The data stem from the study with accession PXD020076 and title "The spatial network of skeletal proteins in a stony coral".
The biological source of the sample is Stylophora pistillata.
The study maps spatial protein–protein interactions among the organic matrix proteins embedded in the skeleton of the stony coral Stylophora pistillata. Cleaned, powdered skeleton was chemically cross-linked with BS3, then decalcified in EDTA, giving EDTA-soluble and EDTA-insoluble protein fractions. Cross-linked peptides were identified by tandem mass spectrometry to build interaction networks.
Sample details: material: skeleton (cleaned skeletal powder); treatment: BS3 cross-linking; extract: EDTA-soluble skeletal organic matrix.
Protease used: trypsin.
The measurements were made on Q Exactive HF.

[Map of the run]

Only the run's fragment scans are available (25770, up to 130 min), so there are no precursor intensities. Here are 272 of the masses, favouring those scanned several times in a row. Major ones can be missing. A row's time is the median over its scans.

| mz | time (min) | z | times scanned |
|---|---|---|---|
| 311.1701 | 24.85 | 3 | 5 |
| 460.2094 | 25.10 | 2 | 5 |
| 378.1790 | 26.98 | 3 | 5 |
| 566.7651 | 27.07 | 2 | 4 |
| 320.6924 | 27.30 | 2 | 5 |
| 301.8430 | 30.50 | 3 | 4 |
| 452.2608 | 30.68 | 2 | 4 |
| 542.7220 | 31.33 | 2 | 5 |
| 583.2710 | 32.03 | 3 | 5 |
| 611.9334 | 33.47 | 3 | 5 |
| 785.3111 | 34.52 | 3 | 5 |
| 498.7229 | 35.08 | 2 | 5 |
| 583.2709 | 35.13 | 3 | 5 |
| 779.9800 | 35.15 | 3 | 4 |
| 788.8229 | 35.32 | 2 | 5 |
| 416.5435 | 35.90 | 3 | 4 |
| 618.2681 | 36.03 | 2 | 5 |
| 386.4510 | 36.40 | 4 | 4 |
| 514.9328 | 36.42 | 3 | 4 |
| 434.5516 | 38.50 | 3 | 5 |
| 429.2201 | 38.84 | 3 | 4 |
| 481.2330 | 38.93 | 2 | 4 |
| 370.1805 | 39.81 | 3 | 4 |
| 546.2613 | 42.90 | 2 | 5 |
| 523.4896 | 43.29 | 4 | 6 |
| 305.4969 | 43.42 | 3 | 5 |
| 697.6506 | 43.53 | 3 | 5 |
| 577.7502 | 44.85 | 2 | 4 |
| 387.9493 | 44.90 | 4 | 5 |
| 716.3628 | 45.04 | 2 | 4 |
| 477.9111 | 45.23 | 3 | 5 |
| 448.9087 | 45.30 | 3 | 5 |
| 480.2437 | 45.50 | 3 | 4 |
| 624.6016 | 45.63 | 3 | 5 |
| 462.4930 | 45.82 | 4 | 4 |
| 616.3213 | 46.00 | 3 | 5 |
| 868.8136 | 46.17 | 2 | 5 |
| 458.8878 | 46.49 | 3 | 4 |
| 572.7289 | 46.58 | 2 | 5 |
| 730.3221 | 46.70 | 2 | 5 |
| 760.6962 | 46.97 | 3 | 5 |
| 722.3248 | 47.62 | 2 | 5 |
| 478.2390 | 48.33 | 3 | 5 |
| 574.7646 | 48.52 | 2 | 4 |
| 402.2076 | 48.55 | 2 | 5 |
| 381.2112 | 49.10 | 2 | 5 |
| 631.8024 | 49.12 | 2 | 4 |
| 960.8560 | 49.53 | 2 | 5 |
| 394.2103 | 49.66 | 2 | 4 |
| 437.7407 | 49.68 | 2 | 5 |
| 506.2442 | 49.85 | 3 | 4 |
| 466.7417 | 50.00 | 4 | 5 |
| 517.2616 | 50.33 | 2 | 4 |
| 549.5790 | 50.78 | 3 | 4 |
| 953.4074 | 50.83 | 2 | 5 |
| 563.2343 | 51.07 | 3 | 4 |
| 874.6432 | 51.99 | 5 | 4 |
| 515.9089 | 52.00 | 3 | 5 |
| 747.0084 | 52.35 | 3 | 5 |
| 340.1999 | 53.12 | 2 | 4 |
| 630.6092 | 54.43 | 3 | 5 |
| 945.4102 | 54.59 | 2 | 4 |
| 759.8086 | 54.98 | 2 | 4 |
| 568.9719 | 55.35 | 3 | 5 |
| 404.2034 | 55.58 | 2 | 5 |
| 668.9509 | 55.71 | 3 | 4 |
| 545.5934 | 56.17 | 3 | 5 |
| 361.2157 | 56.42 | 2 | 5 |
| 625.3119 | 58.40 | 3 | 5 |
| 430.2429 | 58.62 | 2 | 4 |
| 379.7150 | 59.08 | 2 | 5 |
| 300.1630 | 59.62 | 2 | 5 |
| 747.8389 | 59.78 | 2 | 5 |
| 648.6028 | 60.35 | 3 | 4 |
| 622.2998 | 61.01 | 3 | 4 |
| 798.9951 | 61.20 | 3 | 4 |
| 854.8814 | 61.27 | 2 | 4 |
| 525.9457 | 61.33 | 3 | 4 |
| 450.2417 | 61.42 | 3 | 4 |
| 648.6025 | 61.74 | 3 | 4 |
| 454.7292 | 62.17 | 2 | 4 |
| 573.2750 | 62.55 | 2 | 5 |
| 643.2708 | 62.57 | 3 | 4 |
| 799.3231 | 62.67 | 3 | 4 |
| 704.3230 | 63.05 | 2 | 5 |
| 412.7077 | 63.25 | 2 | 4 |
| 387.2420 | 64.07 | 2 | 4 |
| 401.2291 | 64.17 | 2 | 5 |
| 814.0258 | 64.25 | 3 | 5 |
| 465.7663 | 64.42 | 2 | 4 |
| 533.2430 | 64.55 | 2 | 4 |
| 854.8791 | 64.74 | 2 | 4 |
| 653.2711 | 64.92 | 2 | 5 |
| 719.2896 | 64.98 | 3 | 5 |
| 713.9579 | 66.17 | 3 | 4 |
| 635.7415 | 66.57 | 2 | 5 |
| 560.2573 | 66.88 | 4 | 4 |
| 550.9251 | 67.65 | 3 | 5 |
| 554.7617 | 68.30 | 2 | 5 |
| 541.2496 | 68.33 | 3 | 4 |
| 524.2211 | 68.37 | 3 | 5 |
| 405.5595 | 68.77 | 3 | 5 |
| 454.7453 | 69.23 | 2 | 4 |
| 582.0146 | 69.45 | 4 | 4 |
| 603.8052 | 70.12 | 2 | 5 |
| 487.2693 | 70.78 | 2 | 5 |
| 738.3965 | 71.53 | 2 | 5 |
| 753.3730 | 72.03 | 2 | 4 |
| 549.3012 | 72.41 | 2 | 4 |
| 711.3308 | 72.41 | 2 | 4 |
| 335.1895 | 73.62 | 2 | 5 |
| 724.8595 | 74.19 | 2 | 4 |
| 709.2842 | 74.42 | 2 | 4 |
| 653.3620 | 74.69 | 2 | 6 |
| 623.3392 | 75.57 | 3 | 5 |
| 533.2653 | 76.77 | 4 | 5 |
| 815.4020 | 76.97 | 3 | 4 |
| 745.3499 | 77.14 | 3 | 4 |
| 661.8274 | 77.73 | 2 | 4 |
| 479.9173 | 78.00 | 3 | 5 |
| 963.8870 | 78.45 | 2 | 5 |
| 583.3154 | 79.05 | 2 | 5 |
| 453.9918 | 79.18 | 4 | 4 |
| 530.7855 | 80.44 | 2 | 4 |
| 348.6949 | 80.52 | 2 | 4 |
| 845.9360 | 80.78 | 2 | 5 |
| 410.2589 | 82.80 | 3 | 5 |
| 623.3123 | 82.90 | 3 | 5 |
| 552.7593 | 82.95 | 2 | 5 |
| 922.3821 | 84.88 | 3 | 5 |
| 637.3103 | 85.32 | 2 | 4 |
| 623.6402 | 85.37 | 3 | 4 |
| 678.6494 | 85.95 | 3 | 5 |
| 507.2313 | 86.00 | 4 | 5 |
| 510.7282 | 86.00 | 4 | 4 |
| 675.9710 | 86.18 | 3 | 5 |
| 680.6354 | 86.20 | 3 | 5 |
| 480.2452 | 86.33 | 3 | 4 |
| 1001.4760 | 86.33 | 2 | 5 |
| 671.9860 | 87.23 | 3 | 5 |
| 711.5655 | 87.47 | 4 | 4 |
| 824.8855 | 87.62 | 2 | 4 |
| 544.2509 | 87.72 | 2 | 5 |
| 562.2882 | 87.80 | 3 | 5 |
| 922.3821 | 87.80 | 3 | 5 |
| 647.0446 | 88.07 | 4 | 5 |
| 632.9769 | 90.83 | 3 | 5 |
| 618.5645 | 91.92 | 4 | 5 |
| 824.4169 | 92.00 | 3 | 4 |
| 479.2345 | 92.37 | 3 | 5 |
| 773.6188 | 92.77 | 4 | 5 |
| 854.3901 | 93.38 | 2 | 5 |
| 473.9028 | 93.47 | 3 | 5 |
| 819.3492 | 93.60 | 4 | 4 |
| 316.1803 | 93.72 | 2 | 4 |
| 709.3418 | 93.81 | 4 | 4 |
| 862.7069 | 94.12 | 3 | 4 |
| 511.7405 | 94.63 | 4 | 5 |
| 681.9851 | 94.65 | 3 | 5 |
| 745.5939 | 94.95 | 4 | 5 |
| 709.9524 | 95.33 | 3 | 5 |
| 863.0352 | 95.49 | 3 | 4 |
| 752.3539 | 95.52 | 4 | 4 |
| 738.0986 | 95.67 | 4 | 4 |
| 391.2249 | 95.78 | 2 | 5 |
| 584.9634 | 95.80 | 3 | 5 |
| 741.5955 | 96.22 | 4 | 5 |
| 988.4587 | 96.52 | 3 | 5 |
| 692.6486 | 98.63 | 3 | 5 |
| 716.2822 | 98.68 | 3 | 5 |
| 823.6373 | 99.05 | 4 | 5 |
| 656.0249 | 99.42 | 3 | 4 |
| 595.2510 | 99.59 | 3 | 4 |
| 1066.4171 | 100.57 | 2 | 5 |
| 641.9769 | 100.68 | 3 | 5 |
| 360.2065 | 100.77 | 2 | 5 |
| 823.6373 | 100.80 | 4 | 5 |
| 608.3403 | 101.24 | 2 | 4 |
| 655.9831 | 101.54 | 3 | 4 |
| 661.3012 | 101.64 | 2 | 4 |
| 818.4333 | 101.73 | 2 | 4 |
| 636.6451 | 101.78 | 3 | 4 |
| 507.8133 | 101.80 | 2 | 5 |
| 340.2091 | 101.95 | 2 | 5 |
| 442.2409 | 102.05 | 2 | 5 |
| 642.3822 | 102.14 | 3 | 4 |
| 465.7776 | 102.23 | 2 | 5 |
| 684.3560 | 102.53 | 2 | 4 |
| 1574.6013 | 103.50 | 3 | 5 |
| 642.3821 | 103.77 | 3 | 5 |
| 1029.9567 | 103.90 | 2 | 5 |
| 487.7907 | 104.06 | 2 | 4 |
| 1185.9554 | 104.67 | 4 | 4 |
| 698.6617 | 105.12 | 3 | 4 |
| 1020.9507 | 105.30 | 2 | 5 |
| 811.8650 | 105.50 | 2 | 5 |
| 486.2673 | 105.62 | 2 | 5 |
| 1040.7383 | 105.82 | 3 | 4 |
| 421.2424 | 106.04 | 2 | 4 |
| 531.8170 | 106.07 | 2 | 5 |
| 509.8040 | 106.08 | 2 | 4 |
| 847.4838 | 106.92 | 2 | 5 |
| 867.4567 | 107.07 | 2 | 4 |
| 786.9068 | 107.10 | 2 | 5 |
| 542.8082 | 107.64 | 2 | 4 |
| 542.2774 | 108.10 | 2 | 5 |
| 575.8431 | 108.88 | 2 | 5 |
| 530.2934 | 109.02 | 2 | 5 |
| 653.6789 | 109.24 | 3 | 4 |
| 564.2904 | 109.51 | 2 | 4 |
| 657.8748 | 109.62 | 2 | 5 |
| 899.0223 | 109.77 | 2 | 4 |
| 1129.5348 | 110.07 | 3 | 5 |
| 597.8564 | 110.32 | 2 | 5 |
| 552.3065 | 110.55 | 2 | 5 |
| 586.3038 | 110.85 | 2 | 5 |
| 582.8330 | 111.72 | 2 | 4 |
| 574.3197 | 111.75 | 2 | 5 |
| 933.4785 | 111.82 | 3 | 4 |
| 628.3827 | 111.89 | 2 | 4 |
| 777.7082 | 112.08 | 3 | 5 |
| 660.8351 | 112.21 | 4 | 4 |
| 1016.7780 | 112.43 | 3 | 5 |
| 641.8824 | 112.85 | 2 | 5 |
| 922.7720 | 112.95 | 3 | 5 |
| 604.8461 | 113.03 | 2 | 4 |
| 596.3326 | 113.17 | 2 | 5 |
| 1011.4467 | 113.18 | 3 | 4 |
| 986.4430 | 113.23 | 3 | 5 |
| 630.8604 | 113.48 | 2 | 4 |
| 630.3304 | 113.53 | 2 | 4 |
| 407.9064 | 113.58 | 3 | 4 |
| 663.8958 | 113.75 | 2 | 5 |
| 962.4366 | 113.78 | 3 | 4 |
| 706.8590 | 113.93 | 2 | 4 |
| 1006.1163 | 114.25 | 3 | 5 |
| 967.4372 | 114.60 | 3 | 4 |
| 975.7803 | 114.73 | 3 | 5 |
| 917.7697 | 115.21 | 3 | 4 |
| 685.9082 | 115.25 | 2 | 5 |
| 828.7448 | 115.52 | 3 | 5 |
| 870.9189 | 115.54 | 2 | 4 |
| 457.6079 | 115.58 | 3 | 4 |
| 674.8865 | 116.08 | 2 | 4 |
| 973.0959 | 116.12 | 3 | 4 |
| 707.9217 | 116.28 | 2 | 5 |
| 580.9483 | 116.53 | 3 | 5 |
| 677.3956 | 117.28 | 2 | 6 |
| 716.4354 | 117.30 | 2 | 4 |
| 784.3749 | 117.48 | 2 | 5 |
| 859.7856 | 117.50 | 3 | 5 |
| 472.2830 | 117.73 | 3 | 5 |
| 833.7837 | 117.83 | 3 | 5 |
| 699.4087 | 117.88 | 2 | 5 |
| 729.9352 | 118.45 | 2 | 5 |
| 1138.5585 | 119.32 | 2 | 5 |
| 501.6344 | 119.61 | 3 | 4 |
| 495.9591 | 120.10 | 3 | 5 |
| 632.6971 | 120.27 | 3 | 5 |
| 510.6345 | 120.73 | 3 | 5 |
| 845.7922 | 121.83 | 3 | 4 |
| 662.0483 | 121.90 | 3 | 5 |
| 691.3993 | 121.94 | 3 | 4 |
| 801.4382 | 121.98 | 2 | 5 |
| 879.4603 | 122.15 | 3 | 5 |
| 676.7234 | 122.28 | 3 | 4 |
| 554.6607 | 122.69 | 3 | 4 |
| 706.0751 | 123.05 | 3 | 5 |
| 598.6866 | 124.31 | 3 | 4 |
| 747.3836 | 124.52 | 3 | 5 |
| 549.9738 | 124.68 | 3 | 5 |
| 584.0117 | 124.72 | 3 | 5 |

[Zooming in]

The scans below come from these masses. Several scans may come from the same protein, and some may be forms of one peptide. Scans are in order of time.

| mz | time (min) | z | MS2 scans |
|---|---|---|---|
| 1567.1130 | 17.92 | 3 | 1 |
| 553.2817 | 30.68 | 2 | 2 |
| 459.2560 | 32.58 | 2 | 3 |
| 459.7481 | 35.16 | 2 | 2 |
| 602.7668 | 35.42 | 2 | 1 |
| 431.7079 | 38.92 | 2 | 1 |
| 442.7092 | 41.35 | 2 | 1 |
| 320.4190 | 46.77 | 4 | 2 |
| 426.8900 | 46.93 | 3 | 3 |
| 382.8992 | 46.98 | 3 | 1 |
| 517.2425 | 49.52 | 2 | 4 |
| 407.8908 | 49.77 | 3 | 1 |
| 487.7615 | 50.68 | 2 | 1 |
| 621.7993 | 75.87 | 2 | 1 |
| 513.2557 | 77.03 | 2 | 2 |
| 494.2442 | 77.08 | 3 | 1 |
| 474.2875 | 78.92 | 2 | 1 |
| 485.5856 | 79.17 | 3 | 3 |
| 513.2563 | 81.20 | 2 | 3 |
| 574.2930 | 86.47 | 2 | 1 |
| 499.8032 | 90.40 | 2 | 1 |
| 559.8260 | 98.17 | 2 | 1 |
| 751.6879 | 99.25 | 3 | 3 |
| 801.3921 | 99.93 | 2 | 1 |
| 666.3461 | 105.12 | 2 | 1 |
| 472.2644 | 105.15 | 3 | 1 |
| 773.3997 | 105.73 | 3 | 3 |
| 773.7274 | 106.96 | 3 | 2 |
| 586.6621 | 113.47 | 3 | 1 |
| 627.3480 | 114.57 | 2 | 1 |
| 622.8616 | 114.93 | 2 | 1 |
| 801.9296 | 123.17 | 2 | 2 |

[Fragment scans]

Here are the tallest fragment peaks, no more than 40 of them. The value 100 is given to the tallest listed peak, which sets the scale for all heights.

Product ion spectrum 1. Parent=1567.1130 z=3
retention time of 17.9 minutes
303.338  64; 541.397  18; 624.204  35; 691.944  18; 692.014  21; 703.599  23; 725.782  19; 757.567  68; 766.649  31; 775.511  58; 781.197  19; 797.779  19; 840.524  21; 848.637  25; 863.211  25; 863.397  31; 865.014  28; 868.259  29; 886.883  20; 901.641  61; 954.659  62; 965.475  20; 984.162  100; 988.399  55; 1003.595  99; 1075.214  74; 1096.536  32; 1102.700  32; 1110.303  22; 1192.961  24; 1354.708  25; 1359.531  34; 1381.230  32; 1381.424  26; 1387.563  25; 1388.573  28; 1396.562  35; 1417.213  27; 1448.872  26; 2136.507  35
Sequences that fit: not identified

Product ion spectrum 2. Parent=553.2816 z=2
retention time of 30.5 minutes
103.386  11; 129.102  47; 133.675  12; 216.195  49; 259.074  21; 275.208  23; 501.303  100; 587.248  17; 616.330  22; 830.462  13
Sequences that fit:
* QM(ox)TIDPEKK 99%
Protein: Mammalian ependymin-related protein 1 (EPDR1, A0A2B4S3F7)
Peak assignments:
y(4) 501.303
y(1)-18 129.102
y(2) 275.208
y(5) 616.330
b(2)-17 259.074
b(5)-18 587.248
y(7) 830.462

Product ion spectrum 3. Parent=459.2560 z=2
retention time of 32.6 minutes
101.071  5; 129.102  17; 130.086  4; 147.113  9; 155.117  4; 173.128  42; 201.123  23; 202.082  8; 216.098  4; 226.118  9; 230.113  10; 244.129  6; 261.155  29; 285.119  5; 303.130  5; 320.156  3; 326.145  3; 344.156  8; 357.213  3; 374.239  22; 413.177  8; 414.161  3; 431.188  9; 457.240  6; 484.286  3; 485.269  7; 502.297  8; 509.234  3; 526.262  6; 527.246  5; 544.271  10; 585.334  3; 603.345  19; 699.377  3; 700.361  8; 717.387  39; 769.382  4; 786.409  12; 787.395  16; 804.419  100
Sequences that fit:
* ISNTQLNK 99%
Protein: Mucin-4 (MUC4, A0A2B4RR96)
Peak assignments:
y(7) 804.419
a(2) 173.128
y(6) 717.387
y(2) 261.155
b(2) 201.123
y(3) 374.239
y(5) 603.345
y(1)-18 129.102
y(7)-17 787.395
y(7)-18 786.409
b(5) 544.271
int. TQ 230.113
int. SNTQ 431.188
y(1) 147.113
y(4) 502.297
y(6)-17 700.361
int. NTQ 344.156
int. SN 202.082
y(4)-17 485.269
b(5)-18 526.262
int. NTQL 457.240
y(2)-17 244.129
int. SNT 303.130
b(5)-17 527.246
imm Q 101.071
int. SNT-18 285.119
int. NT 216.098
y(1)-17 130.086
y(4)-18 484.286
int. NTQ-18 326.145
y(6)-18 699.377
y(5)-18 585.334
y(3)-17 357.213

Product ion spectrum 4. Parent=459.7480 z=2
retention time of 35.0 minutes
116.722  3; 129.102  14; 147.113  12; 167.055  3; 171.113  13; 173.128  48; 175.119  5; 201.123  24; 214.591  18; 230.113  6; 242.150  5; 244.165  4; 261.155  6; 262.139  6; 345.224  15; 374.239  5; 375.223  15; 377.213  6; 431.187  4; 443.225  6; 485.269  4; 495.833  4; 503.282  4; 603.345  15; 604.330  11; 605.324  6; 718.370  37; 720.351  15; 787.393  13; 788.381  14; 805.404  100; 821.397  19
Relative to scan 3, this peptide measures about 0.98 Da heavier. Recurring here: scan 3's b(2) and y(1). Shifted by that mass: scan 3's y(2) to 262.139, y(3) to 375.223, y(4) to 503.282, y(5) to 604.330, y(6) to 718.370.
Sequences that fit:
* ISNTQLN(deam)K 70%
* ISNTQ(deam)LNK 25%
These differ only in where the modification sits.
Protein: Mucin-4 (MUC4, A0A2B4RR96)
Peak assignments, taking the likeliest candidate:
y(7) 805.404
a(2) 173.128
y(6) 718.370
b(2) 201.123
y(3) 375.223
y(1)-18 129.102
y(7)-17 788.381
y(7)-18 787.393
y(1) 147.113
y(5) 604.330
int. TQ 230.113
y(2) 262.139
int. QL 242.150
y(4)-18 485.269
y(4) 503.282
int. SNTQ 431.187

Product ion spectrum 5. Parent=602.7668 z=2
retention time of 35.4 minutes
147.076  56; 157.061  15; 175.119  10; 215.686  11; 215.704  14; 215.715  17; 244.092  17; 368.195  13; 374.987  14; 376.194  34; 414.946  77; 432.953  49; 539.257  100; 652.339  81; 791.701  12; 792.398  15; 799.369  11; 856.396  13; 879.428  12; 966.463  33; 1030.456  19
Sequences that fit:
* SSSSGM(ox)IYSNR 99%
Protein: Deleted in malignant brain tumors 1 protein (Dmbt1, A0A2B4RL55)
Peak assignments:
y(4) 539.257
y(5) 652.339
a(2) 147.076
y(3) 376.194
y(9)-64 966.463
y(9) 1030.456
b(3)-18 244.092
b(2)-18 157.061
y(7)-64 792.398
y(7) 856.396
y(8)-64 879.428
y(6) 799.369
y(1) 175.119

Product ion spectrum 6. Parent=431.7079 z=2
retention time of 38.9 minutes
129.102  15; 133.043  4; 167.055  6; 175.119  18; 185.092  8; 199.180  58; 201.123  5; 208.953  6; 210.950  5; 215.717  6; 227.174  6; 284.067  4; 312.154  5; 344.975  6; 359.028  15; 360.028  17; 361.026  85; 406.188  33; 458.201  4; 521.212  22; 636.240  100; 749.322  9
Sequences that fit:
* LIDDAC(cam)R 99%
Protein: C3/C5 convertase (C3, A0A2B4SDG2)
Peak assignments:
y(5) 636.240
a(2) 199.180
y(3) 406.188
y(4) 521.212
y(1) 175.119
y(6) 749.322
b(2) 227.174
imm C(cam) 133.043

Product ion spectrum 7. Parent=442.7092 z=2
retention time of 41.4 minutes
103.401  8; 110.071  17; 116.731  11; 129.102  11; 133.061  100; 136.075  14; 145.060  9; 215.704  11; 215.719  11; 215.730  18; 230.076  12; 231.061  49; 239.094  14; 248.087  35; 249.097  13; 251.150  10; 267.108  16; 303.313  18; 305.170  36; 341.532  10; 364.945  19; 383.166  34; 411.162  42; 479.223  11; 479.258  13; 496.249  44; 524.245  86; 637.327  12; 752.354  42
Sequences that fit:
* GSEHLIDN 99%
Protein: Mucin-4 (MUC4, A0A2B4RR96)
Peak assignments:
y(1) 133.061
b(5) 524.245
y(2)-17 231.061
a(5) 496.249
b(4) 411.162
b(7) 752.354
y(2) 248.087
a(4) 383.166
imm H 110.071
int. EH 267.108
int. EH-18 249.097
int. HLID 479.258
b(6) 637.327
y(2)-18 230.076
int. HL 251.150
b(2) 145.060

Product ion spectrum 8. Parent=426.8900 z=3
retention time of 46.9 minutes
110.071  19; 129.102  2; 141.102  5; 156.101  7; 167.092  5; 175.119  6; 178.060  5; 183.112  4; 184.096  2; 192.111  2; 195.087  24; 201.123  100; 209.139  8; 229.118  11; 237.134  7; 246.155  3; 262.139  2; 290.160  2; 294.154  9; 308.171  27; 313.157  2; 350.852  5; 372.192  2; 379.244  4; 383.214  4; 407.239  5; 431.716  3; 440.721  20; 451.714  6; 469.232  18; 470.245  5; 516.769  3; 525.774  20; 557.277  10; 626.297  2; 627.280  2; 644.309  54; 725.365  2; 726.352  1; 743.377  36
Sequences that fit:
* DILGHVSSSHAR 99%
Protein: Mucin-4 (MUC4, A0A2B4RR96)
Peak assignments:
a(2) 201.123
y(6) 644.309
y(7) 743.377
int. LGH 308.171
int. GH 195.087
y(8)^2 440.721
y(10)^2 525.774
imm H 110.071
y(9)^2 469.232
b(2) 229.118
y(5) 557.277
int. GHV 294.154
int. HV-28 209.139
int. HV 237.134
y(1) 175.119
y(4) 470.245
int. GH-28 167.092
y(10)^3 350.852
int. LGHV 407.239
y(3) 383.214
y(2) 246.155
y(8)-18^2 431.716
y(10)-18^2 516.769
y(3)^2 192.111
y(6)-17 627.280
y(6)-18 626.297
y(7)^2 372.192
y(7)-18 725.365
y(9)^3 313.157
y(7)-17 726.352

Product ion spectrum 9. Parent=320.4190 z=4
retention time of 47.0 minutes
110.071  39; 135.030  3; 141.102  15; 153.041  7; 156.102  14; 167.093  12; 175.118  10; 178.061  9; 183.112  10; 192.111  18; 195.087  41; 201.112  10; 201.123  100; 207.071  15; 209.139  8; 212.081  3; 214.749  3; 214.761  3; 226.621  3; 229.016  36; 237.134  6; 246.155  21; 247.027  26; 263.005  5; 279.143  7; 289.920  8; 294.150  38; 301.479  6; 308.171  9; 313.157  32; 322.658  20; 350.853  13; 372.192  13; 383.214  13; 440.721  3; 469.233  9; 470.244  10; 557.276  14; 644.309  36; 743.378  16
Same neutral mass as scan 8, in a different charge state and at about the same time. Shared peaks include that scan's y(5), y(6), y(7), y(7)^2, y(8)^2, y(9)^2, y(9)^3 and y(10)^3.
Sequences that fit:
* DILGHVSSSHAR 99%
Protein: Mucin-4 (MUC4, A0A2B4RR96)
Peak assignments:
a(2) 201.123
int. GH 195.087
imm H 110.071
y(8)^3 294.150
y(6) 644.309
y(9)^3 313.157
y(2) 246.155
y(6)^2 322.658
y(3)^2 192.111
y(7) 743.378
y(5) 557.276
y(7)^2 372.192
y(10)^3 350.853
y(3) 383.214
int. GH-28 167.093
y(1) 175.118
y(4) 470.244
y(9)^2 469.233
int. LGH 308.171
int. HV-28 209.139
y(5)^2 279.143
int. HV 237.134
y(4)-18^2 226.621
y(8)^2 440.721

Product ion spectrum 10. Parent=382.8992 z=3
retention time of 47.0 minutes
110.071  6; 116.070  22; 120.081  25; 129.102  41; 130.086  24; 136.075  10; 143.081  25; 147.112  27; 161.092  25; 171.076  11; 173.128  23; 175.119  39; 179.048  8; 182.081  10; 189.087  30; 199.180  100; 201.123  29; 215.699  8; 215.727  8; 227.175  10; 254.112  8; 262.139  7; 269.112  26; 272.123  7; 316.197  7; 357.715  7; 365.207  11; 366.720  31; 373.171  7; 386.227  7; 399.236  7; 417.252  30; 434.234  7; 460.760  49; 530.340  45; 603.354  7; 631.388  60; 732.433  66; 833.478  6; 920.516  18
Sequences that fit:
* IISTTTLNKR 99%
Peak assignments:
a(2) 199.180
y(6) 732.433
y(5) 631.388
y(8)^2 460.760
y(4) 530.340
y(1) 175.119
y(6)^2 366.720
y(3) 417.252
int. ST 189.087
int. IS 201.123
int. ST-28 161.092
int. IS-28 173.128
y(8) 920.516
int. ST-18 171.076
b(2) 227.175
y(6)-18^2 357.715
y(5)^2 316.197
y(7) 833.478

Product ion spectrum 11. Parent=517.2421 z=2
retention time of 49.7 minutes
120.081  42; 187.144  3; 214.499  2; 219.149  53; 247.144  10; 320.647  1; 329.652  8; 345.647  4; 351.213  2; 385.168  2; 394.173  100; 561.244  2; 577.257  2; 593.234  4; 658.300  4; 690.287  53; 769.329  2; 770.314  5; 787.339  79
Sequences that fit:
* FVPPREC(cam)E 90%
Protein: Mammalian ependymin-related protein 1 (EPDR1, A0A2B4S3F7)
Peak assignments:
y(6)^2 394.173
y(6) 787.339
y(5) 690.287
a(2) 219.149
imm F 120.081
b(2) 247.144
y(6)-17 770.314
y(4) 593.234
y(5)^2 345.647
y(6)-18 769.329
y(6)-18^2 385.168
int. PPR 351.213

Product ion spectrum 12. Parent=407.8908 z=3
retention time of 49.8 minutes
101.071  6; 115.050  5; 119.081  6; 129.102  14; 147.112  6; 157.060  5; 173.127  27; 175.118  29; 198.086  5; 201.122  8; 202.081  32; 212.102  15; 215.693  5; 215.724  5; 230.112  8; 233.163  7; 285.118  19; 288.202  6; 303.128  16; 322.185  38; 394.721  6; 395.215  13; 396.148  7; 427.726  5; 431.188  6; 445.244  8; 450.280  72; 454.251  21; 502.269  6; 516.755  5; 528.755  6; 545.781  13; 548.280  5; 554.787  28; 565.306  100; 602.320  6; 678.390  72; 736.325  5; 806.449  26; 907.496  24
Compared with scan 3, this peptide measures about 304.15 Da heavier. Shared peaks include that scan's b(2). Moved by the same mass: scan 3's y(2) to 565.306 (y(4) here), y(3) to 678.390 (y(5) here), y(4) to 806.449 (y(6) here), y(5) to 907.496 (y(7) here).
Sequences that fit:
* ISNTQLN(deam)KFR 99%
Protein: Mucin-4 (MUC4, A0A2B4RR96)
Peak assignments:
y(4) 565.306
y(5) 678.390
y(3) 450.280
y(2) 322.185
int. SN 202.081
y(1) 175.118
y(9)^2 554.787
a(2) 173.127
y(6) 806.449
y(7) 907.496
y(7)^2 454.251
int. SNT-18 285.118
int. SNT 303.128
int. TQ-18 212.102
y(6)-17^2 395.215
y(9)-18^2 545.781
y(7)-18^2 445.244
int. TQ 230.112
b(2) 201.122
y(8)-18^2 502.269
imm Q 101.071
int. SNTQ 431.188
y(4)-17 548.280

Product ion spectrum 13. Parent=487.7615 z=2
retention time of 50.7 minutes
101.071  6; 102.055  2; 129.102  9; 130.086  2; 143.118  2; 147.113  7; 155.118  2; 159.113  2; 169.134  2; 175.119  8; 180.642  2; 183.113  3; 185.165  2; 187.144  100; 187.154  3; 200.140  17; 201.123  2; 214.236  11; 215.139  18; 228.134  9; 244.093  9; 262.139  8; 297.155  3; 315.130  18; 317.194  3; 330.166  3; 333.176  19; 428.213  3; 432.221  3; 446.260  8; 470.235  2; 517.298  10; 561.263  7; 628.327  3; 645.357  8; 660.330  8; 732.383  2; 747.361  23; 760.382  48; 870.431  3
Sequences that fit:
* TLDQAIADK 99%
Protein: Mucin-4 (MUC4, A0A2B4RR96)
Peak assignments:
a(2) 187.144
y(7) 760.382
y(3) 333.176
b(2) 215.139
int. DQA 315.130
y(5) 517.298
y(1)-18 129.102
int. DQ 244.093
y(2) 262.139
y(6) 645.357
y(4) 446.260
y(1) 147.113
imm Q 101.071
int. LDQA 428.213
b(3) 330.166
y(6)-17 628.327
y(1)-17 130.086

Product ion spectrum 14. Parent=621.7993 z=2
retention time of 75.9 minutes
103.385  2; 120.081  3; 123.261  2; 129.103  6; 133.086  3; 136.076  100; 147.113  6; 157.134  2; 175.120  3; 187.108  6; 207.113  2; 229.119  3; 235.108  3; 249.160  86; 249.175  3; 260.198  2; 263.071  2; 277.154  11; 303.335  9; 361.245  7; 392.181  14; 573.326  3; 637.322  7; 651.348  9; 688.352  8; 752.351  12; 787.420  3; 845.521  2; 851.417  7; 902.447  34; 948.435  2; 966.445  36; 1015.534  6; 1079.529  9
Sequences that fit:
* YLDVDM(ox)ETLK 99%
Protein: Otoancorin (Otoa, A0A2B4SUC9)
Peak assignments:
imm Y 136.076
a(2) 249.160
y(8) 966.445
y(8)-64 902.447
b(3) 392.181
y(6) 752.351
b(2) 277.154
y(9) 1079.529
y(6)-64 688.352
y(5) 637.322
y(3) 361.245
y(7) 851.417
y(9)-64 1015.534
y(1)-18 129.103
y(1) 147.113
int. LD 229.119
y(7)-64 787.420
y(5)-64 573.326
int. DM(ox) 263.071
y(8)-18 948.435
y(2) 260.198

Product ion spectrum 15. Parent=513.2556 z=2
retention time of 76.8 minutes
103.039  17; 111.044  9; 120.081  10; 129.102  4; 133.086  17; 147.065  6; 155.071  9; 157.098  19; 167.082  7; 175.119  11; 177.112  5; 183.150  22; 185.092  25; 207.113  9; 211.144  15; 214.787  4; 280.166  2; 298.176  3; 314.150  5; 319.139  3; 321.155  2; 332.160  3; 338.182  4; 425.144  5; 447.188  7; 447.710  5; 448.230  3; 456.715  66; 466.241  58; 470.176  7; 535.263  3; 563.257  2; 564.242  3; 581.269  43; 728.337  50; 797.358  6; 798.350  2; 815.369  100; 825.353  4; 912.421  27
Sequences that fit:
* LPSFN(deam)QYR 99%
Protein: Mucin-4 (MUC4, A0A2B4RR96)
Peak assignments:
y(6) 815.369
y(7)^2 456.715
y(3) 466.241
y(5) 728.337
y(4) 581.269
y(7) 912.421
int. PS 185.092
a(2) 183.150
int. PS-28 157.098
b(2) 211.144
y(1) 175.119
imm F 120.081
int. PSFN(deam) 447.188
int. PS-18 167.082
y(6)-18 797.358
int. PSF-18 314.150
y(7)-18^2 447.710
y(2) 338.182
b(3) 298.176
y(3)-18 448.230
y(4)-17 564.242
int. PSF 332.160
b(3)-18 280.166
y(2)-17 321.155
y(4)-18 563.257

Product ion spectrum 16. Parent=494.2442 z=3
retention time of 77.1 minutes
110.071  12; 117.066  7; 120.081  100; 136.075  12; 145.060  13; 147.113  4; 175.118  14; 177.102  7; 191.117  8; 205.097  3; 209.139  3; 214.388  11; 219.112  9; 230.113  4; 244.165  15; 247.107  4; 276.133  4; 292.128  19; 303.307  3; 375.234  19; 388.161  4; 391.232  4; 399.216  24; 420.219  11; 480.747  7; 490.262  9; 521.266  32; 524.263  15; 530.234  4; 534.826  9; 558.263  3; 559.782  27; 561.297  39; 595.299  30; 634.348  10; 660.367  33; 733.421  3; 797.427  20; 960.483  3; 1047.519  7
Sequences that fit:
* SGFAASYHVADSIR 99%
Protein: Deleted in malignant brain tumors 1 protein (Dmbt1, A0A2B4RL55)
Peak assignments:
imm F 120.081
y(5) 561.297
y(6) 660.367
y(11)^2 595.299
y(10)^2 559.782
y(7)^2 399.216
y(7) 797.427
y(3) 375.234
b(3) 292.128
y(9)^2 524.263
y(1) 175.118
b(2) 145.060
imm H 110.071
imm Y 136.075
int. FA 219.112
y(4) 490.262
int. FA-28 191.117
y(8)^2 480.747
y(9) 1047.519
int. GF-28 177.102
a(2) 117.066
int. SYH 388.161
int. AAS 230.113
int. GFA 276.133
int. GF 205.097
y(8) 960.483

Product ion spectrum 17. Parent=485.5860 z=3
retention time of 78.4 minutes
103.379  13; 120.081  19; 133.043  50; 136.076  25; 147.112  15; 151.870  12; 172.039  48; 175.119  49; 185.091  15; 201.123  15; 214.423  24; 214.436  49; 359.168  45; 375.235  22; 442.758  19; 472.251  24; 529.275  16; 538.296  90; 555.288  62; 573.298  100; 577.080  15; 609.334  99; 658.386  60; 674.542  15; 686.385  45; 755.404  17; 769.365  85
Sequences that fit:
* RSN(deam)LTLC(cam)AYTVR 98%
Protein: Mucin-4 (MUC4, A0A2B4RR96)
Peak assignments:
b(5) 573.298
y(5) 609.334
y(4) 538.296
y(6) 769.365
b(5)-18 555.288
a(6) 658.386
imm C(cam) 133.043
y(1) 175.119
b(3) 359.168
b(6) 686.385
imm Y 136.076
b(4) 472.251
y(3) 375.235
int. TV 201.123

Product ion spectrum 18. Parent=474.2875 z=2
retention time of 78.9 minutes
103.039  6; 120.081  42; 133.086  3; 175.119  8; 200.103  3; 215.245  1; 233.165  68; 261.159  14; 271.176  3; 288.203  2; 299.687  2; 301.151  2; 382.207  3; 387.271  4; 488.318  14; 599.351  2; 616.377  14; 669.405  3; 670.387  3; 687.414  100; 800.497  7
Sequences that fit:
* FIAQTVIR 99%
Protein: Mucin-4 (MUC4, A0A2B4RR96)
Peak assignments:
y(6) 687.414
a(2) 233.165
imm F 120.081
y(4) 488.318
b(2) 261.159
y(5) 616.377
y(1) 175.119
y(7) 800.497
y(3) 387.271
y(6)-18 669.405
y(6)-17 670.387
y(2)-17 271.176
int. AQ 200.103
y(5)-17 599.351
y(2) 288.203
int. AQT 301.151
y(5)-18^2 299.687

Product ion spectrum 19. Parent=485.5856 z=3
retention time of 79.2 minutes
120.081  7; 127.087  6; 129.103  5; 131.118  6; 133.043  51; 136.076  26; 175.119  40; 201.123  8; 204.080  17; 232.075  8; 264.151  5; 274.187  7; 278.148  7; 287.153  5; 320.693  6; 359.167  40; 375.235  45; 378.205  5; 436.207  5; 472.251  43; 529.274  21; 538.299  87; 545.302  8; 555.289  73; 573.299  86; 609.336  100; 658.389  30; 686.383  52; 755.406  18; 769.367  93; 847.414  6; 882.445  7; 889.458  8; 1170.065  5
The same precursor as scan 17. Recurring here: scan 17's b(4), b(5), b(6), y(1), y(3), y(4), y(5) and y(6).
Sequences that fit:
* RSN(deam)LTLC(cam)AYTVR 98%
Protein: Mucin-4 (MUC4, A0A2B4RR96)
Peak assignments:
y(5) 609.336
y(6) 769.367
y(4) 538.299
b(5) 573.299
b(5)-18 555.289
b(6) 686.383
imm C(cam) 133.043
y(3) 375.235
b(4) 472.251
y(1) 175.119
b(3) 359.167
a(6) 658.389
imm Y 136.076
int. C(cam)A-28 204.080
a(5) 545.302
int. TV 201.123
int. C(cam)A 232.075
y(7) 882.445
b(5)-18^2 278.148
y(2) 274.187
b(5)^2 287.153

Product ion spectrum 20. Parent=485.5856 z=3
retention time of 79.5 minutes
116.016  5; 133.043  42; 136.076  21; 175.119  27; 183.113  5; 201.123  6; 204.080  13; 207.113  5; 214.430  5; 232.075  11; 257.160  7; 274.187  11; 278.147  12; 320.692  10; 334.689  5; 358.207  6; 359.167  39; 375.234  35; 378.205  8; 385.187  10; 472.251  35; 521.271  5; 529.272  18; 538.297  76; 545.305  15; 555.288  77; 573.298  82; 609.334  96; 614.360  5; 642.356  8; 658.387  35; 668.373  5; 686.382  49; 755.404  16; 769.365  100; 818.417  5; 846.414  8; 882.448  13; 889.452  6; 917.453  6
The same precursor as scan 19 and at about the same time. Shared peaks include scan 19's b(6), y(1), y(2), y(3), y(4), y(5), y(6) and y(7).
Sequences that fit:
* RSN(deam)LTLC(cam)AYTVR 90%
Protein: Mucin-4 (MUC4, A0A2B4RR96)
Peak assignments:
y(6) 769.365
y(5) 609.334
b(5) 573.298
b(5)-18 555.288
y(4) 538.297
b(6) 686.382
imm C(cam) 133.043
b(3) 359.167
y(3) 375.234
a(6) 658.387
b(4) 472.251
y(1) 175.119
imm Y 136.076
a(5) 545.305
y(7) 882.448
int. C(cam)A-28 204.080
b(5)-18^2 278.147
y(2) 274.187
int. C(cam)A 232.075
y(6)^2 385.187
b(7) 846.414
y(2)-17 257.160
a(8) 889.452
b(8) 917.453
y(3)-17 358.207
int. TV 201.123
b(6)-18 668.373
a(7) 818.417
y(4)-17 521.271
b(6)-18^2 334.689
int. TV-18 183.113

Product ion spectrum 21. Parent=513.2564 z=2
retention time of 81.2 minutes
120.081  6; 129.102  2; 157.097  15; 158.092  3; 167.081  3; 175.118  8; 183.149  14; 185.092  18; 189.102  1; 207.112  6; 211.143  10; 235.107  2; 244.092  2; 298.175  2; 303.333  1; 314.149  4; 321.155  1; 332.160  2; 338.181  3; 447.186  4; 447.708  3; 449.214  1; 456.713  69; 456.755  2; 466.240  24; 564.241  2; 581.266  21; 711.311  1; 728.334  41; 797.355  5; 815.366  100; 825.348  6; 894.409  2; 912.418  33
The same precursor as scan 15, but 4 min later. Shared peaks include that scan's y(1), y(2), y(3), y(4), y(5), y(6), y(7) and y(7)^2.
Sequences that fit:
* LPSFN(deam)QYR 98%
Protein: Mucin-4 (MUC4, A0A2B4RR96)
Peak assignments:
y(6) 815.366
y(7)^2 456.713
y(5) 728.334
y(7) 912.418
y(3) 466.240
y(4) 581.266
int. PS 185.092
int. PS-28 157.097
a(2) 183.149
b(2) 211.143
y(1) 175.118
imm F 120.081
int. SF-28 207.112
y(6)-18 797.355
int. PSF-18 314.149
int. PSFN(deam) 447.186
y(2) 338.181
y(7)-18^2 447.708
int. PS-18 167.081
y(1)-17 158.092
int. SF 235.107
b(3) 298.175
y(7)-18 894.409
int. PSF 332.160
y(4)-17 564.241
int. N(deam)Q 244.092
y(3)-17 449.214
y(2)-17 321.155
y(5)-17 711.311

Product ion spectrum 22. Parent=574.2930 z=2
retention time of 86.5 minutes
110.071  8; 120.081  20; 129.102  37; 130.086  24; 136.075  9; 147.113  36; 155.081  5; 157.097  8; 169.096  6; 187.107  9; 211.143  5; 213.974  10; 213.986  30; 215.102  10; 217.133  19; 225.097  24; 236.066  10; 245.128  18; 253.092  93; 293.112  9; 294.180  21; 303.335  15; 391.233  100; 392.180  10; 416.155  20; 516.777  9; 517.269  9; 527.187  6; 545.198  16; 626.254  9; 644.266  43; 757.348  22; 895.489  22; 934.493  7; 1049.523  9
Sequences that fit:
* DHYEVIPFK 99%
Protein: CUB and zona pellucida-like domain-containing protein 1 (Cuzd1, A0A2B4SE83)
Peak assignments:
y(3) 391.233
b(2) 253.092
b(5) 644.266
y(1)-18 129.102
y(1) 147.113
y(1)-17 130.086
a(2) 225.097
b(6) 757.348
y(7) 895.489
y(2) 294.180
imm F 120.081
b(3) 416.155
int. PF-28 217.133
int. PF 245.128
b(4) 545.198
int. YEV 392.180
imm Y 136.075
int. YE 293.112
y(8)^2 516.777
b(5)-18 626.254
imm H 110.071
b(4)-18 527.187
int. IP 211.143

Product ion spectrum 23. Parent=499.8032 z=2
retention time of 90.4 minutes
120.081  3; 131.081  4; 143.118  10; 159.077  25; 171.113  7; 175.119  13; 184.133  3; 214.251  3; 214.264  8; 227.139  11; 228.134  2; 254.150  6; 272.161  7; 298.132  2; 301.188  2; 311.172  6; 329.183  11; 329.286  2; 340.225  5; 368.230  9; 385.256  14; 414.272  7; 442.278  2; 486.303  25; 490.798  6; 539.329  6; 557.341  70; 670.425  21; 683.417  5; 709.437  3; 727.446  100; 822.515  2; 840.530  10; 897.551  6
Sequences that fit:
* TGLGLATPLR 99%
Protein: C3/C5 convertase (C3, A0A2B4SDG2)
Peak assignments:
y(7) 727.446
y(5) 557.341
y(4) 486.303
b(2) 159.077
y(6) 670.425
y(3) 385.256
y(1) 175.119
b(4) 329.183
y(8) 840.530
int. GL-28 143.118
y(3)-17 368.230
b(3) 272.161
int. GL 171.113
y(9) 897.551
b(4)-18 311.172
parent-18^2 490.798
b(3)-18 254.150
y(5)-18 539.329
a(2) 131.081
y(7)-18 709.437
a(4) 301.188
int. GLG 228.134
y(8)-18 822.515

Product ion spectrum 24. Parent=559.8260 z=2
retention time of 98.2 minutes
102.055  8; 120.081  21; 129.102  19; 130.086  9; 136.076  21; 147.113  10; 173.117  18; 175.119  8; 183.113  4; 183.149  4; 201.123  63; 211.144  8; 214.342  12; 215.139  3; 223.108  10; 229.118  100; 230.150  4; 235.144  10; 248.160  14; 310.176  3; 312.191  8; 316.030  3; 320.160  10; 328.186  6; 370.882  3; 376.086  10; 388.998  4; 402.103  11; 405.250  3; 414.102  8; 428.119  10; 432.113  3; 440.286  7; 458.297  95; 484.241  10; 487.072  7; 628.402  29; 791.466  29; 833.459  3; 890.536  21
Sequences that fit:
* VEVYGIPLTK 99%
Protein: Neuropilin-1 (NRP1, A0A2B4RE88)
Peak assignments:
b(2) 229.118
y(4) 458.297
a(2) 201.123
y(7) 791.466
y(6) 628.402
imm Y 136.076
y(8) 890.536
y(1)-18 129.102
y(2) 248.160
int. VYG 320.160
y(1) 147.113
y(1)-17 130.086
imm E 102.055
int. IP 211.144
int. PLT 312.191
y(4)-18 440.286
b(3) 328.186
int. IP-28 183.149
y(2)-18 230.150
b(3)-18 310.176
int. LT 215.139

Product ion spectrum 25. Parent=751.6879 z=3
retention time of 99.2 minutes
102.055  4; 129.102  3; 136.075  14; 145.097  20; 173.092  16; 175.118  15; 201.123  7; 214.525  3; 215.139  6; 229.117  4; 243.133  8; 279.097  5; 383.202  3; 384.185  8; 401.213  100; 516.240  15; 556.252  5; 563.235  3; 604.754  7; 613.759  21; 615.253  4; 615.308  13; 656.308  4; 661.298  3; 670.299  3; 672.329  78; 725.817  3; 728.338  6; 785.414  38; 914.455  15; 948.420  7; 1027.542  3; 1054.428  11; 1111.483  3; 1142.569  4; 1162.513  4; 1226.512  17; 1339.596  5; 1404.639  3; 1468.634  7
Sequences that fit:
* TAGTM(ox)HIGYYDLELGVDPER 99%
Protein: Mammalian ependymin-related protein 1 (EPDR1, A0A2B4S3F7)
Peak assignments:
y(3) 401.213
y(6) 672.329
y(7) 785.414
b(11)^2 613.759
a(2) 145.097
b(11) 1226.512
b(2) 173.092
y(1) 175.118
y(4) 516.240
y(8) 914.455
imm Y 136.075
y(5) 615.308
int. LE 243.133
y(3)-17 384.185
int. DL-28 201.123
b(13) 1468.634
b(11)-18^2 604.754
b(9) 948.420
b(7) 728.338
int. LE-28 215.139
b(12) 1339.596
int. YD 279.097
b(10)^2 556.252
int. DL 229.117
b(11)-64 1162.513
y(10) 1142.569
imm E 102.055
b(6) 615.253
b(12)-18^2 661.298
y(9) 1027.542
b(12)^2 670.299
b(10) 1111.483
b(13)-64 1404.639
b(13)-18^2 725.817
y(3)-18 383.202

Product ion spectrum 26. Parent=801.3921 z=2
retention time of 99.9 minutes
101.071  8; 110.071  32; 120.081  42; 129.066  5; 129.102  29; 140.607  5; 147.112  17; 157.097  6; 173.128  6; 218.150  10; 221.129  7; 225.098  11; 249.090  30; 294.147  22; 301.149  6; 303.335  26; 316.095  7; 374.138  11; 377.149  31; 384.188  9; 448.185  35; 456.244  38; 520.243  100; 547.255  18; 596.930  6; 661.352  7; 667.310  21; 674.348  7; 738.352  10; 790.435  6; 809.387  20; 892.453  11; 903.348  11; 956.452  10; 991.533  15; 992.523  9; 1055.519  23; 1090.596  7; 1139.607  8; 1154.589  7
Sequences that fit:
* M(ox)TQAVVFAAFPEM(ox)K 99%
Protein: Otoancorin (Otoa, A0A2B4SUC9)
Peak assignments:
y(4) 520.243
imm F 120.081
y(4)-64 456.244
b(4) 448.185
b(3) 377.149
b(2) 249.090
y(1)-18 129.102
y(9) 1055.519
y(2) 294.147
y(5) 667.310
y(7) 809.387
b(5) 547.255
y(1) 147.112
int. PEM(ox) 374.138
y(8)-64 892.453
y(6) 738.352
y(8) 956.452
b(4)-64 384.188
imm Q 101.071
y(10)-64 1090.596
y(6)-64 674.348
y(10) 1154.589
int. TQA 301.149

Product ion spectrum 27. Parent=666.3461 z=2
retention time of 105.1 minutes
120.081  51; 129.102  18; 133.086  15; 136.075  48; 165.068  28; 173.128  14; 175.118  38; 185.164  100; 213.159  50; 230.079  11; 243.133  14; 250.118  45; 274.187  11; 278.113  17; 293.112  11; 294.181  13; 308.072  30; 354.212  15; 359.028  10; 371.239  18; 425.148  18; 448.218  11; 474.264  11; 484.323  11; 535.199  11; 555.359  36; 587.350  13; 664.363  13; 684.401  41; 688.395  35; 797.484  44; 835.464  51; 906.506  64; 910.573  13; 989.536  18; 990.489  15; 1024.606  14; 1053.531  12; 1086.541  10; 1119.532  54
Sequences that fit:
* M(ox)C(cam)NLLEALPVR 99%
Protein: Otoancorin (Otoa, A0A2B4SUC9)
Peak assignments:
y(7) 797.484
y(6) 684.401
y(1) 175.118
y(5) 555.359
b(2) 308.072
y(3) 371.239
y(3)-17 354.212
y(9) 1024.606
y(8) 910.573
y(4) 484.323
y(2) 274.187
b(4) 535.199

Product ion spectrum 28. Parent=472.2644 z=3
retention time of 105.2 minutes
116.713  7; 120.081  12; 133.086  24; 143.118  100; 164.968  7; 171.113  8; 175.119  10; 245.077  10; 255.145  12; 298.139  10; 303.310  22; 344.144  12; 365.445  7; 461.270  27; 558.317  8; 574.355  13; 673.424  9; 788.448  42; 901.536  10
Sequences that fit:
* GIEDVIDVLGKEK 99%
Protein: Otoancorin (Otoa, A0A2B4SUC9)
Peak assignments:
a(2) 143.118
y(7) 788.448
y(4) 461.270
y(5) 574.355
int. EDV 344.144
int. ED 245.077
y(8) 901.536
y(6) 673.424
y(10)^2 558.317
b(2) 171.113

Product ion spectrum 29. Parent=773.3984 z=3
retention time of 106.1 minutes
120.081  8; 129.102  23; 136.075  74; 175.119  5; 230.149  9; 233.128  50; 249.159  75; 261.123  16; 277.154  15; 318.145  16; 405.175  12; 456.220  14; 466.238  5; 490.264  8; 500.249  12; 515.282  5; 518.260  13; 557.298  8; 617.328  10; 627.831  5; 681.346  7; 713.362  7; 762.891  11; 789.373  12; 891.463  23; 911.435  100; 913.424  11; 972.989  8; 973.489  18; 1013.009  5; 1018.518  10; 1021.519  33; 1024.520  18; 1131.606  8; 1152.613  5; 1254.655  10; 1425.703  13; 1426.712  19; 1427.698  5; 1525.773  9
Sequences that fit:
* LYPYGSLVGDTKLPSFNQYR 99%
Protein: Mucin-4 (MUC4, A0A2B4RR96)
Peak assignments:
y(7) 911.435
a(2) 249.159
imm Y 136.075
int. YP-28 233.128
y(18)^2 1021.519
y(16)^2 891.463
y(12) M+1 1426.712
y(17)^2 M+1 973.489
y(8) 1024.520
int. YP 261.123
int. PYG 318.145
b(2) 277.154
y(7)^2 456.220
y(12) 1425.703
int. PYGSL 518.260
int. PYGS 405.175
y(13)^2 762.891
int. PYGSLV 617.328
int. TK 230.149
y(17)^2 972.989
imm F 120.081
y(18)^3 681.346
y(12)^2 713.362
y(1) 175.119
y(9) 1152.613
y(3) 466.238
y(18)-17^2 1013.009

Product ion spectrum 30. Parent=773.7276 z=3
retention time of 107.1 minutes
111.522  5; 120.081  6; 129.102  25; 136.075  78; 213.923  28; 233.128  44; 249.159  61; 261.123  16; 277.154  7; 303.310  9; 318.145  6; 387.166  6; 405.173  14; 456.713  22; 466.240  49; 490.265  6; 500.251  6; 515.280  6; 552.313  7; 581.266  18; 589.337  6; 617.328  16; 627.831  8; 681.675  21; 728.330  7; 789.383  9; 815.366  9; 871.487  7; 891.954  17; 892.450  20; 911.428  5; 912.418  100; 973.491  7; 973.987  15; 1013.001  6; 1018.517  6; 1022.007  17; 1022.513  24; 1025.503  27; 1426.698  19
Compared with scan 29, this peptide measures about 0.99 Da heavier. The peaks in common include scan 29's b(2) and y(3). Shifted by that mass, divided by the ion's charge: scan 29's y(7) to 912.418, y(7)^2 to 456.713, y(8) to 1025.503, y(12) to 1426.698, y(16)^2 to 891.954.
Sequences that fit:
* LYPYGSLVGDTKLPSFN(deam)QYR 95%
Protein: Mucin-4 (MUC4, A0A2B4RR96)
Peak assignments:
y(7) 912.418
imm Y 136.075
a(2) 249.159
y(3) 466.240
int. YP-28 233.128
y(8) 1025.503
y(18)^2 M+1 1022.513
y(7)^2 456.713
y(18)^3 681.675
y(16)^2 M+1 892.450
y(12) 1426.698
y(4) 581.266
y(18)^2 1022.007
y(16)^2 891.954
int. PYGSLV 617.328
int. YP 261.123
y(17)^2 M+1 973.987
int. PYGS 405.173
y(6) 815.366
y(10)^2 627.831
y(5) 728.330
b(2) 277.154
y(17)^2 973.491
imm F 120.081
int. PYG 318.145
y(18)-18^2 1013.001

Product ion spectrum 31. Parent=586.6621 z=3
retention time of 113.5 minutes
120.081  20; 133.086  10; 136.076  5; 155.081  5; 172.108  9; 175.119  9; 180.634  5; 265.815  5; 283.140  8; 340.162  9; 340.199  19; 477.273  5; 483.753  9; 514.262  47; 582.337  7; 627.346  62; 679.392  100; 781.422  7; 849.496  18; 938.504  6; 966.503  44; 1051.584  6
Sequences that fit:
* REIDIPGQGLPFFLR 99%
Protein: Mucin-4 (MUC4, A0A2B4RR96)
Peak assignments:
y(5) 679.392
b(5) 627.346
b(4) 514.262
b(9) 966.503
imm F 120.081
y(5)^2 340.199
y(7) 849.496
y(1) 175.119
int. PGQG 340.162
b(9)^2 483.753
int. PGQ 283.140
b(7) 781.422
y(4) 582.337
a(9) 938.504
int. PG 155.081

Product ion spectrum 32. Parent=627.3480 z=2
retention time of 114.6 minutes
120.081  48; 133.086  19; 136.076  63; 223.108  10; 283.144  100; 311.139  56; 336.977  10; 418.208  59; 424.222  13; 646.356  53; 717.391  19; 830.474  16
Sequences that fit:
* YFILAPLW(ox)SK 30%
* YFILAP(ox)LWSK 10%
* anything else 60%
These differ only in where the modification sits.
Protein: Mucin-4 (MUC4, A0A2B4RR96), if the peptide is right
Peak assignments, taking the likeliest candidate:
a(2) 283.144
imm Y 136.076
y(3)-18 418.208
b(2) 311.139
y(5) 646.356
imm F 120.081
y(6) 717.391
y(7) 830.474
b(3) 424.222

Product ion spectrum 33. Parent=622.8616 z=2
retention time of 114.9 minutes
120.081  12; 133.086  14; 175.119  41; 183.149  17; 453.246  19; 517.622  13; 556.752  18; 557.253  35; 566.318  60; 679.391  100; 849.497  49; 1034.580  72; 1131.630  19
Against scan 31, this peptide measures about 513.26 Da lighter. Recurring here: scan 31's y(1), y(5) and y(7). Shifted by that mass: scan 31's b(9) to 453.246 (b(5) here).
Sequences that fit:
* IPGQGLPFFLR 99%
Protein: Mucin-4 (MUC4, A0A2B4RR96)
Peak assignments:
y(5) 679.391
y(9) 1034.580
y(10)^2 566.318
y(7) 849.497
y(1) 175.119
y(10) 1131.630
b(5) 453.246
a(2) 183.149
imm F 120.081

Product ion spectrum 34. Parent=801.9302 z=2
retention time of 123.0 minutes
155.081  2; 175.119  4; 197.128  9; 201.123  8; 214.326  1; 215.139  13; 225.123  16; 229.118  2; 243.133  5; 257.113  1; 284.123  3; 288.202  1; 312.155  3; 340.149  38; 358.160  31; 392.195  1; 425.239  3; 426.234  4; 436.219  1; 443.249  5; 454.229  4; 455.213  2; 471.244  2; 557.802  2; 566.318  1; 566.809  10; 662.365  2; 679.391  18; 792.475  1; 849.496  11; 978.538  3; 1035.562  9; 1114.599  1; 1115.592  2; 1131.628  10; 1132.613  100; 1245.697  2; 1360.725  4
Relative to scan 31, the neutral mass is about 155.12 Da lighter. Recurring here: scan 31's y(1), y(5) and y(7).
Sequences that fit:
* EIDIPGQ(deam)GLPFFLR 99%
Protein: Mucin-4 (MUC4, A0A2B4RR96)
Peak assignments:
y(10) 1132.613
b(3)-18 340.149
b(3) 358.160
y(5) 679.391
b(2)-18 225.123
a(2) 215.139
y(7) 849.496
y(10)^2 566.809
y(9) 1035.562
int. ID-28 201.123
a(4) 443.249
b(2) 243.133
y(12) 1360.725
int. PGQ(deam)GL 454.229
y(1) 175.119
int. PGQ(deam) 284.123
y(8) 978.538
y(11) 1245.697
y(10)-17 1115.592
y(5)-17 662.365
int. PG 155.081
b(4) 471.244
int. ID 229.118
y(2) 288.202
int. PFF 392.195
y(6) 792.475

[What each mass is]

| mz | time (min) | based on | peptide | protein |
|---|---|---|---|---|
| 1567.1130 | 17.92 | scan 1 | unknown | - |
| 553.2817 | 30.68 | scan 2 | QM(ox)TIDPEKK | EPDR1 |
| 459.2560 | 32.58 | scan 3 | ISNTQLNK | MUC4 |
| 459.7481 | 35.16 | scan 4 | ISNTQLN(deam)K (site uncertain) | MUC4 |
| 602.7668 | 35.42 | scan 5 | SSSSGM(ox)IYSNR | Dmbt1 |
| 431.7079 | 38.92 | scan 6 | LIDDAC(cam)R | C3/C5 convertase (A0A2B4SDG2) |
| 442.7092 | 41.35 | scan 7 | GSEHLIDN | MUC4 |
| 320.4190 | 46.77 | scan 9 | DILGHVSSSHAR | MUC4 |
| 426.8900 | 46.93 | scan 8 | DILGHVSSSHAR | MUC4 |
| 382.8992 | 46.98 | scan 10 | IISTTTLNKR | - |
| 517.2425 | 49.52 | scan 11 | FVPPREC(cam)E | EPDR1 |
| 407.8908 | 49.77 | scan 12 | ISNTQLN(deam)KFR | MUC4 |
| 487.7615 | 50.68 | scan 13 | TLDQAIADK | MUC4 |
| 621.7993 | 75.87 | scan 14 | YLDVDM(ox)ETLK | Otoa |
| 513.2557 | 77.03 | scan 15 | LPSFN(deam)QYR | MUC4 |
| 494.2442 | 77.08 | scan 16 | SGFAASYHVADSIR | Dmbt1 |
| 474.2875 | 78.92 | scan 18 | FIAQTVIR | MUC4 |
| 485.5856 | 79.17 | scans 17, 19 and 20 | RSN(deam)LTLC(cam)AYTVR | MUC4 |
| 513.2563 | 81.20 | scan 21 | LPSFN(deam)QYR | MUC4 |
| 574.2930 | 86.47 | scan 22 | DHYEVIPFK | Cuzd1 |
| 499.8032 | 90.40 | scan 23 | TGLGLATPLR | C3/C5 convertase (A0A2B4SDG2) |
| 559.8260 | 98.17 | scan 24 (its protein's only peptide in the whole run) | VEVYGIPLTK | NRP1 (rests on one peptide) |
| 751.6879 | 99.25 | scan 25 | TAGTM(ox)HIGYYDLELGVDPER | EPDR1 |
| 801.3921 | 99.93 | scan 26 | M(ox)TQAVVFAAFPEM(ox)K | Otoa |
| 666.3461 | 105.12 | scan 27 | M(ox)C(cam)NLLEALPVR | Otoa |
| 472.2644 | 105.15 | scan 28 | GIEDVIDVLGKEK | Otoa |
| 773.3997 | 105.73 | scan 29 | LYPYGSLVGDTKLPSFNQYR | MUC4 |
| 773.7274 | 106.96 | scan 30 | LYPYGSLVGDTKLPSFN(deam)QYR | MUC4 |
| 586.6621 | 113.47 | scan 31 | REIDIPGQGLPFFLR | MUC4 |
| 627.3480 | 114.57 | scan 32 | YFILAPLW(ox)SK (only a guess) | MUC4, if the peptide is right |
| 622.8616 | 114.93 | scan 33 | IPGQGLPFFLR | MUC4 |
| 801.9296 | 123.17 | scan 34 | EIDIPGQ(deam)GLPFFLR | MUC4 |

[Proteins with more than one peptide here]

- Scans 2, 11 and 25: 3 peptides of Mammalian ependymin-related protein 1 (EPDR1, A0A2B4S3F7). These scans cover residues 32-40 and 166-193 of its 193 residues.
- Scans 3, 4, 7, 8, 9, 12, 13, 15, 17, 18, 19, 20, 21, 29, 30, 31, 33 and 34: 12 peptides of Mucin-4 (MUC4, A0A2B4RR96). These scans cover residues 2115-2134, 2138-2152, 2167-2174, 2227-2238, 2306-2314, 2327-2338, 3165-3172 and 3314-3323 of its 3579 residues. Scan 32 may belong here too.
- Scans 5 and 16: 2 peptides of Deleted in malignant brain tumors 1 protein (Dmbt1, A0A2B4RL55). These scans cover residues 322-332 and 413-426 of its 529 residues.
- Scans 6 and 23: 2 peptides of C3/C5 convertase (C3, A0A2B4SDG2). These scans cover residues 1625-1634 and 2437-2443 of its 2548 residues.
- Scans 14, 26, 27 and 28: 4 peptides of Otoancorin (Otoa, A0A2B4SUC9). These scans cover residues 274-284, 474-487, 608-620 and 881-890 of its 1163 residues.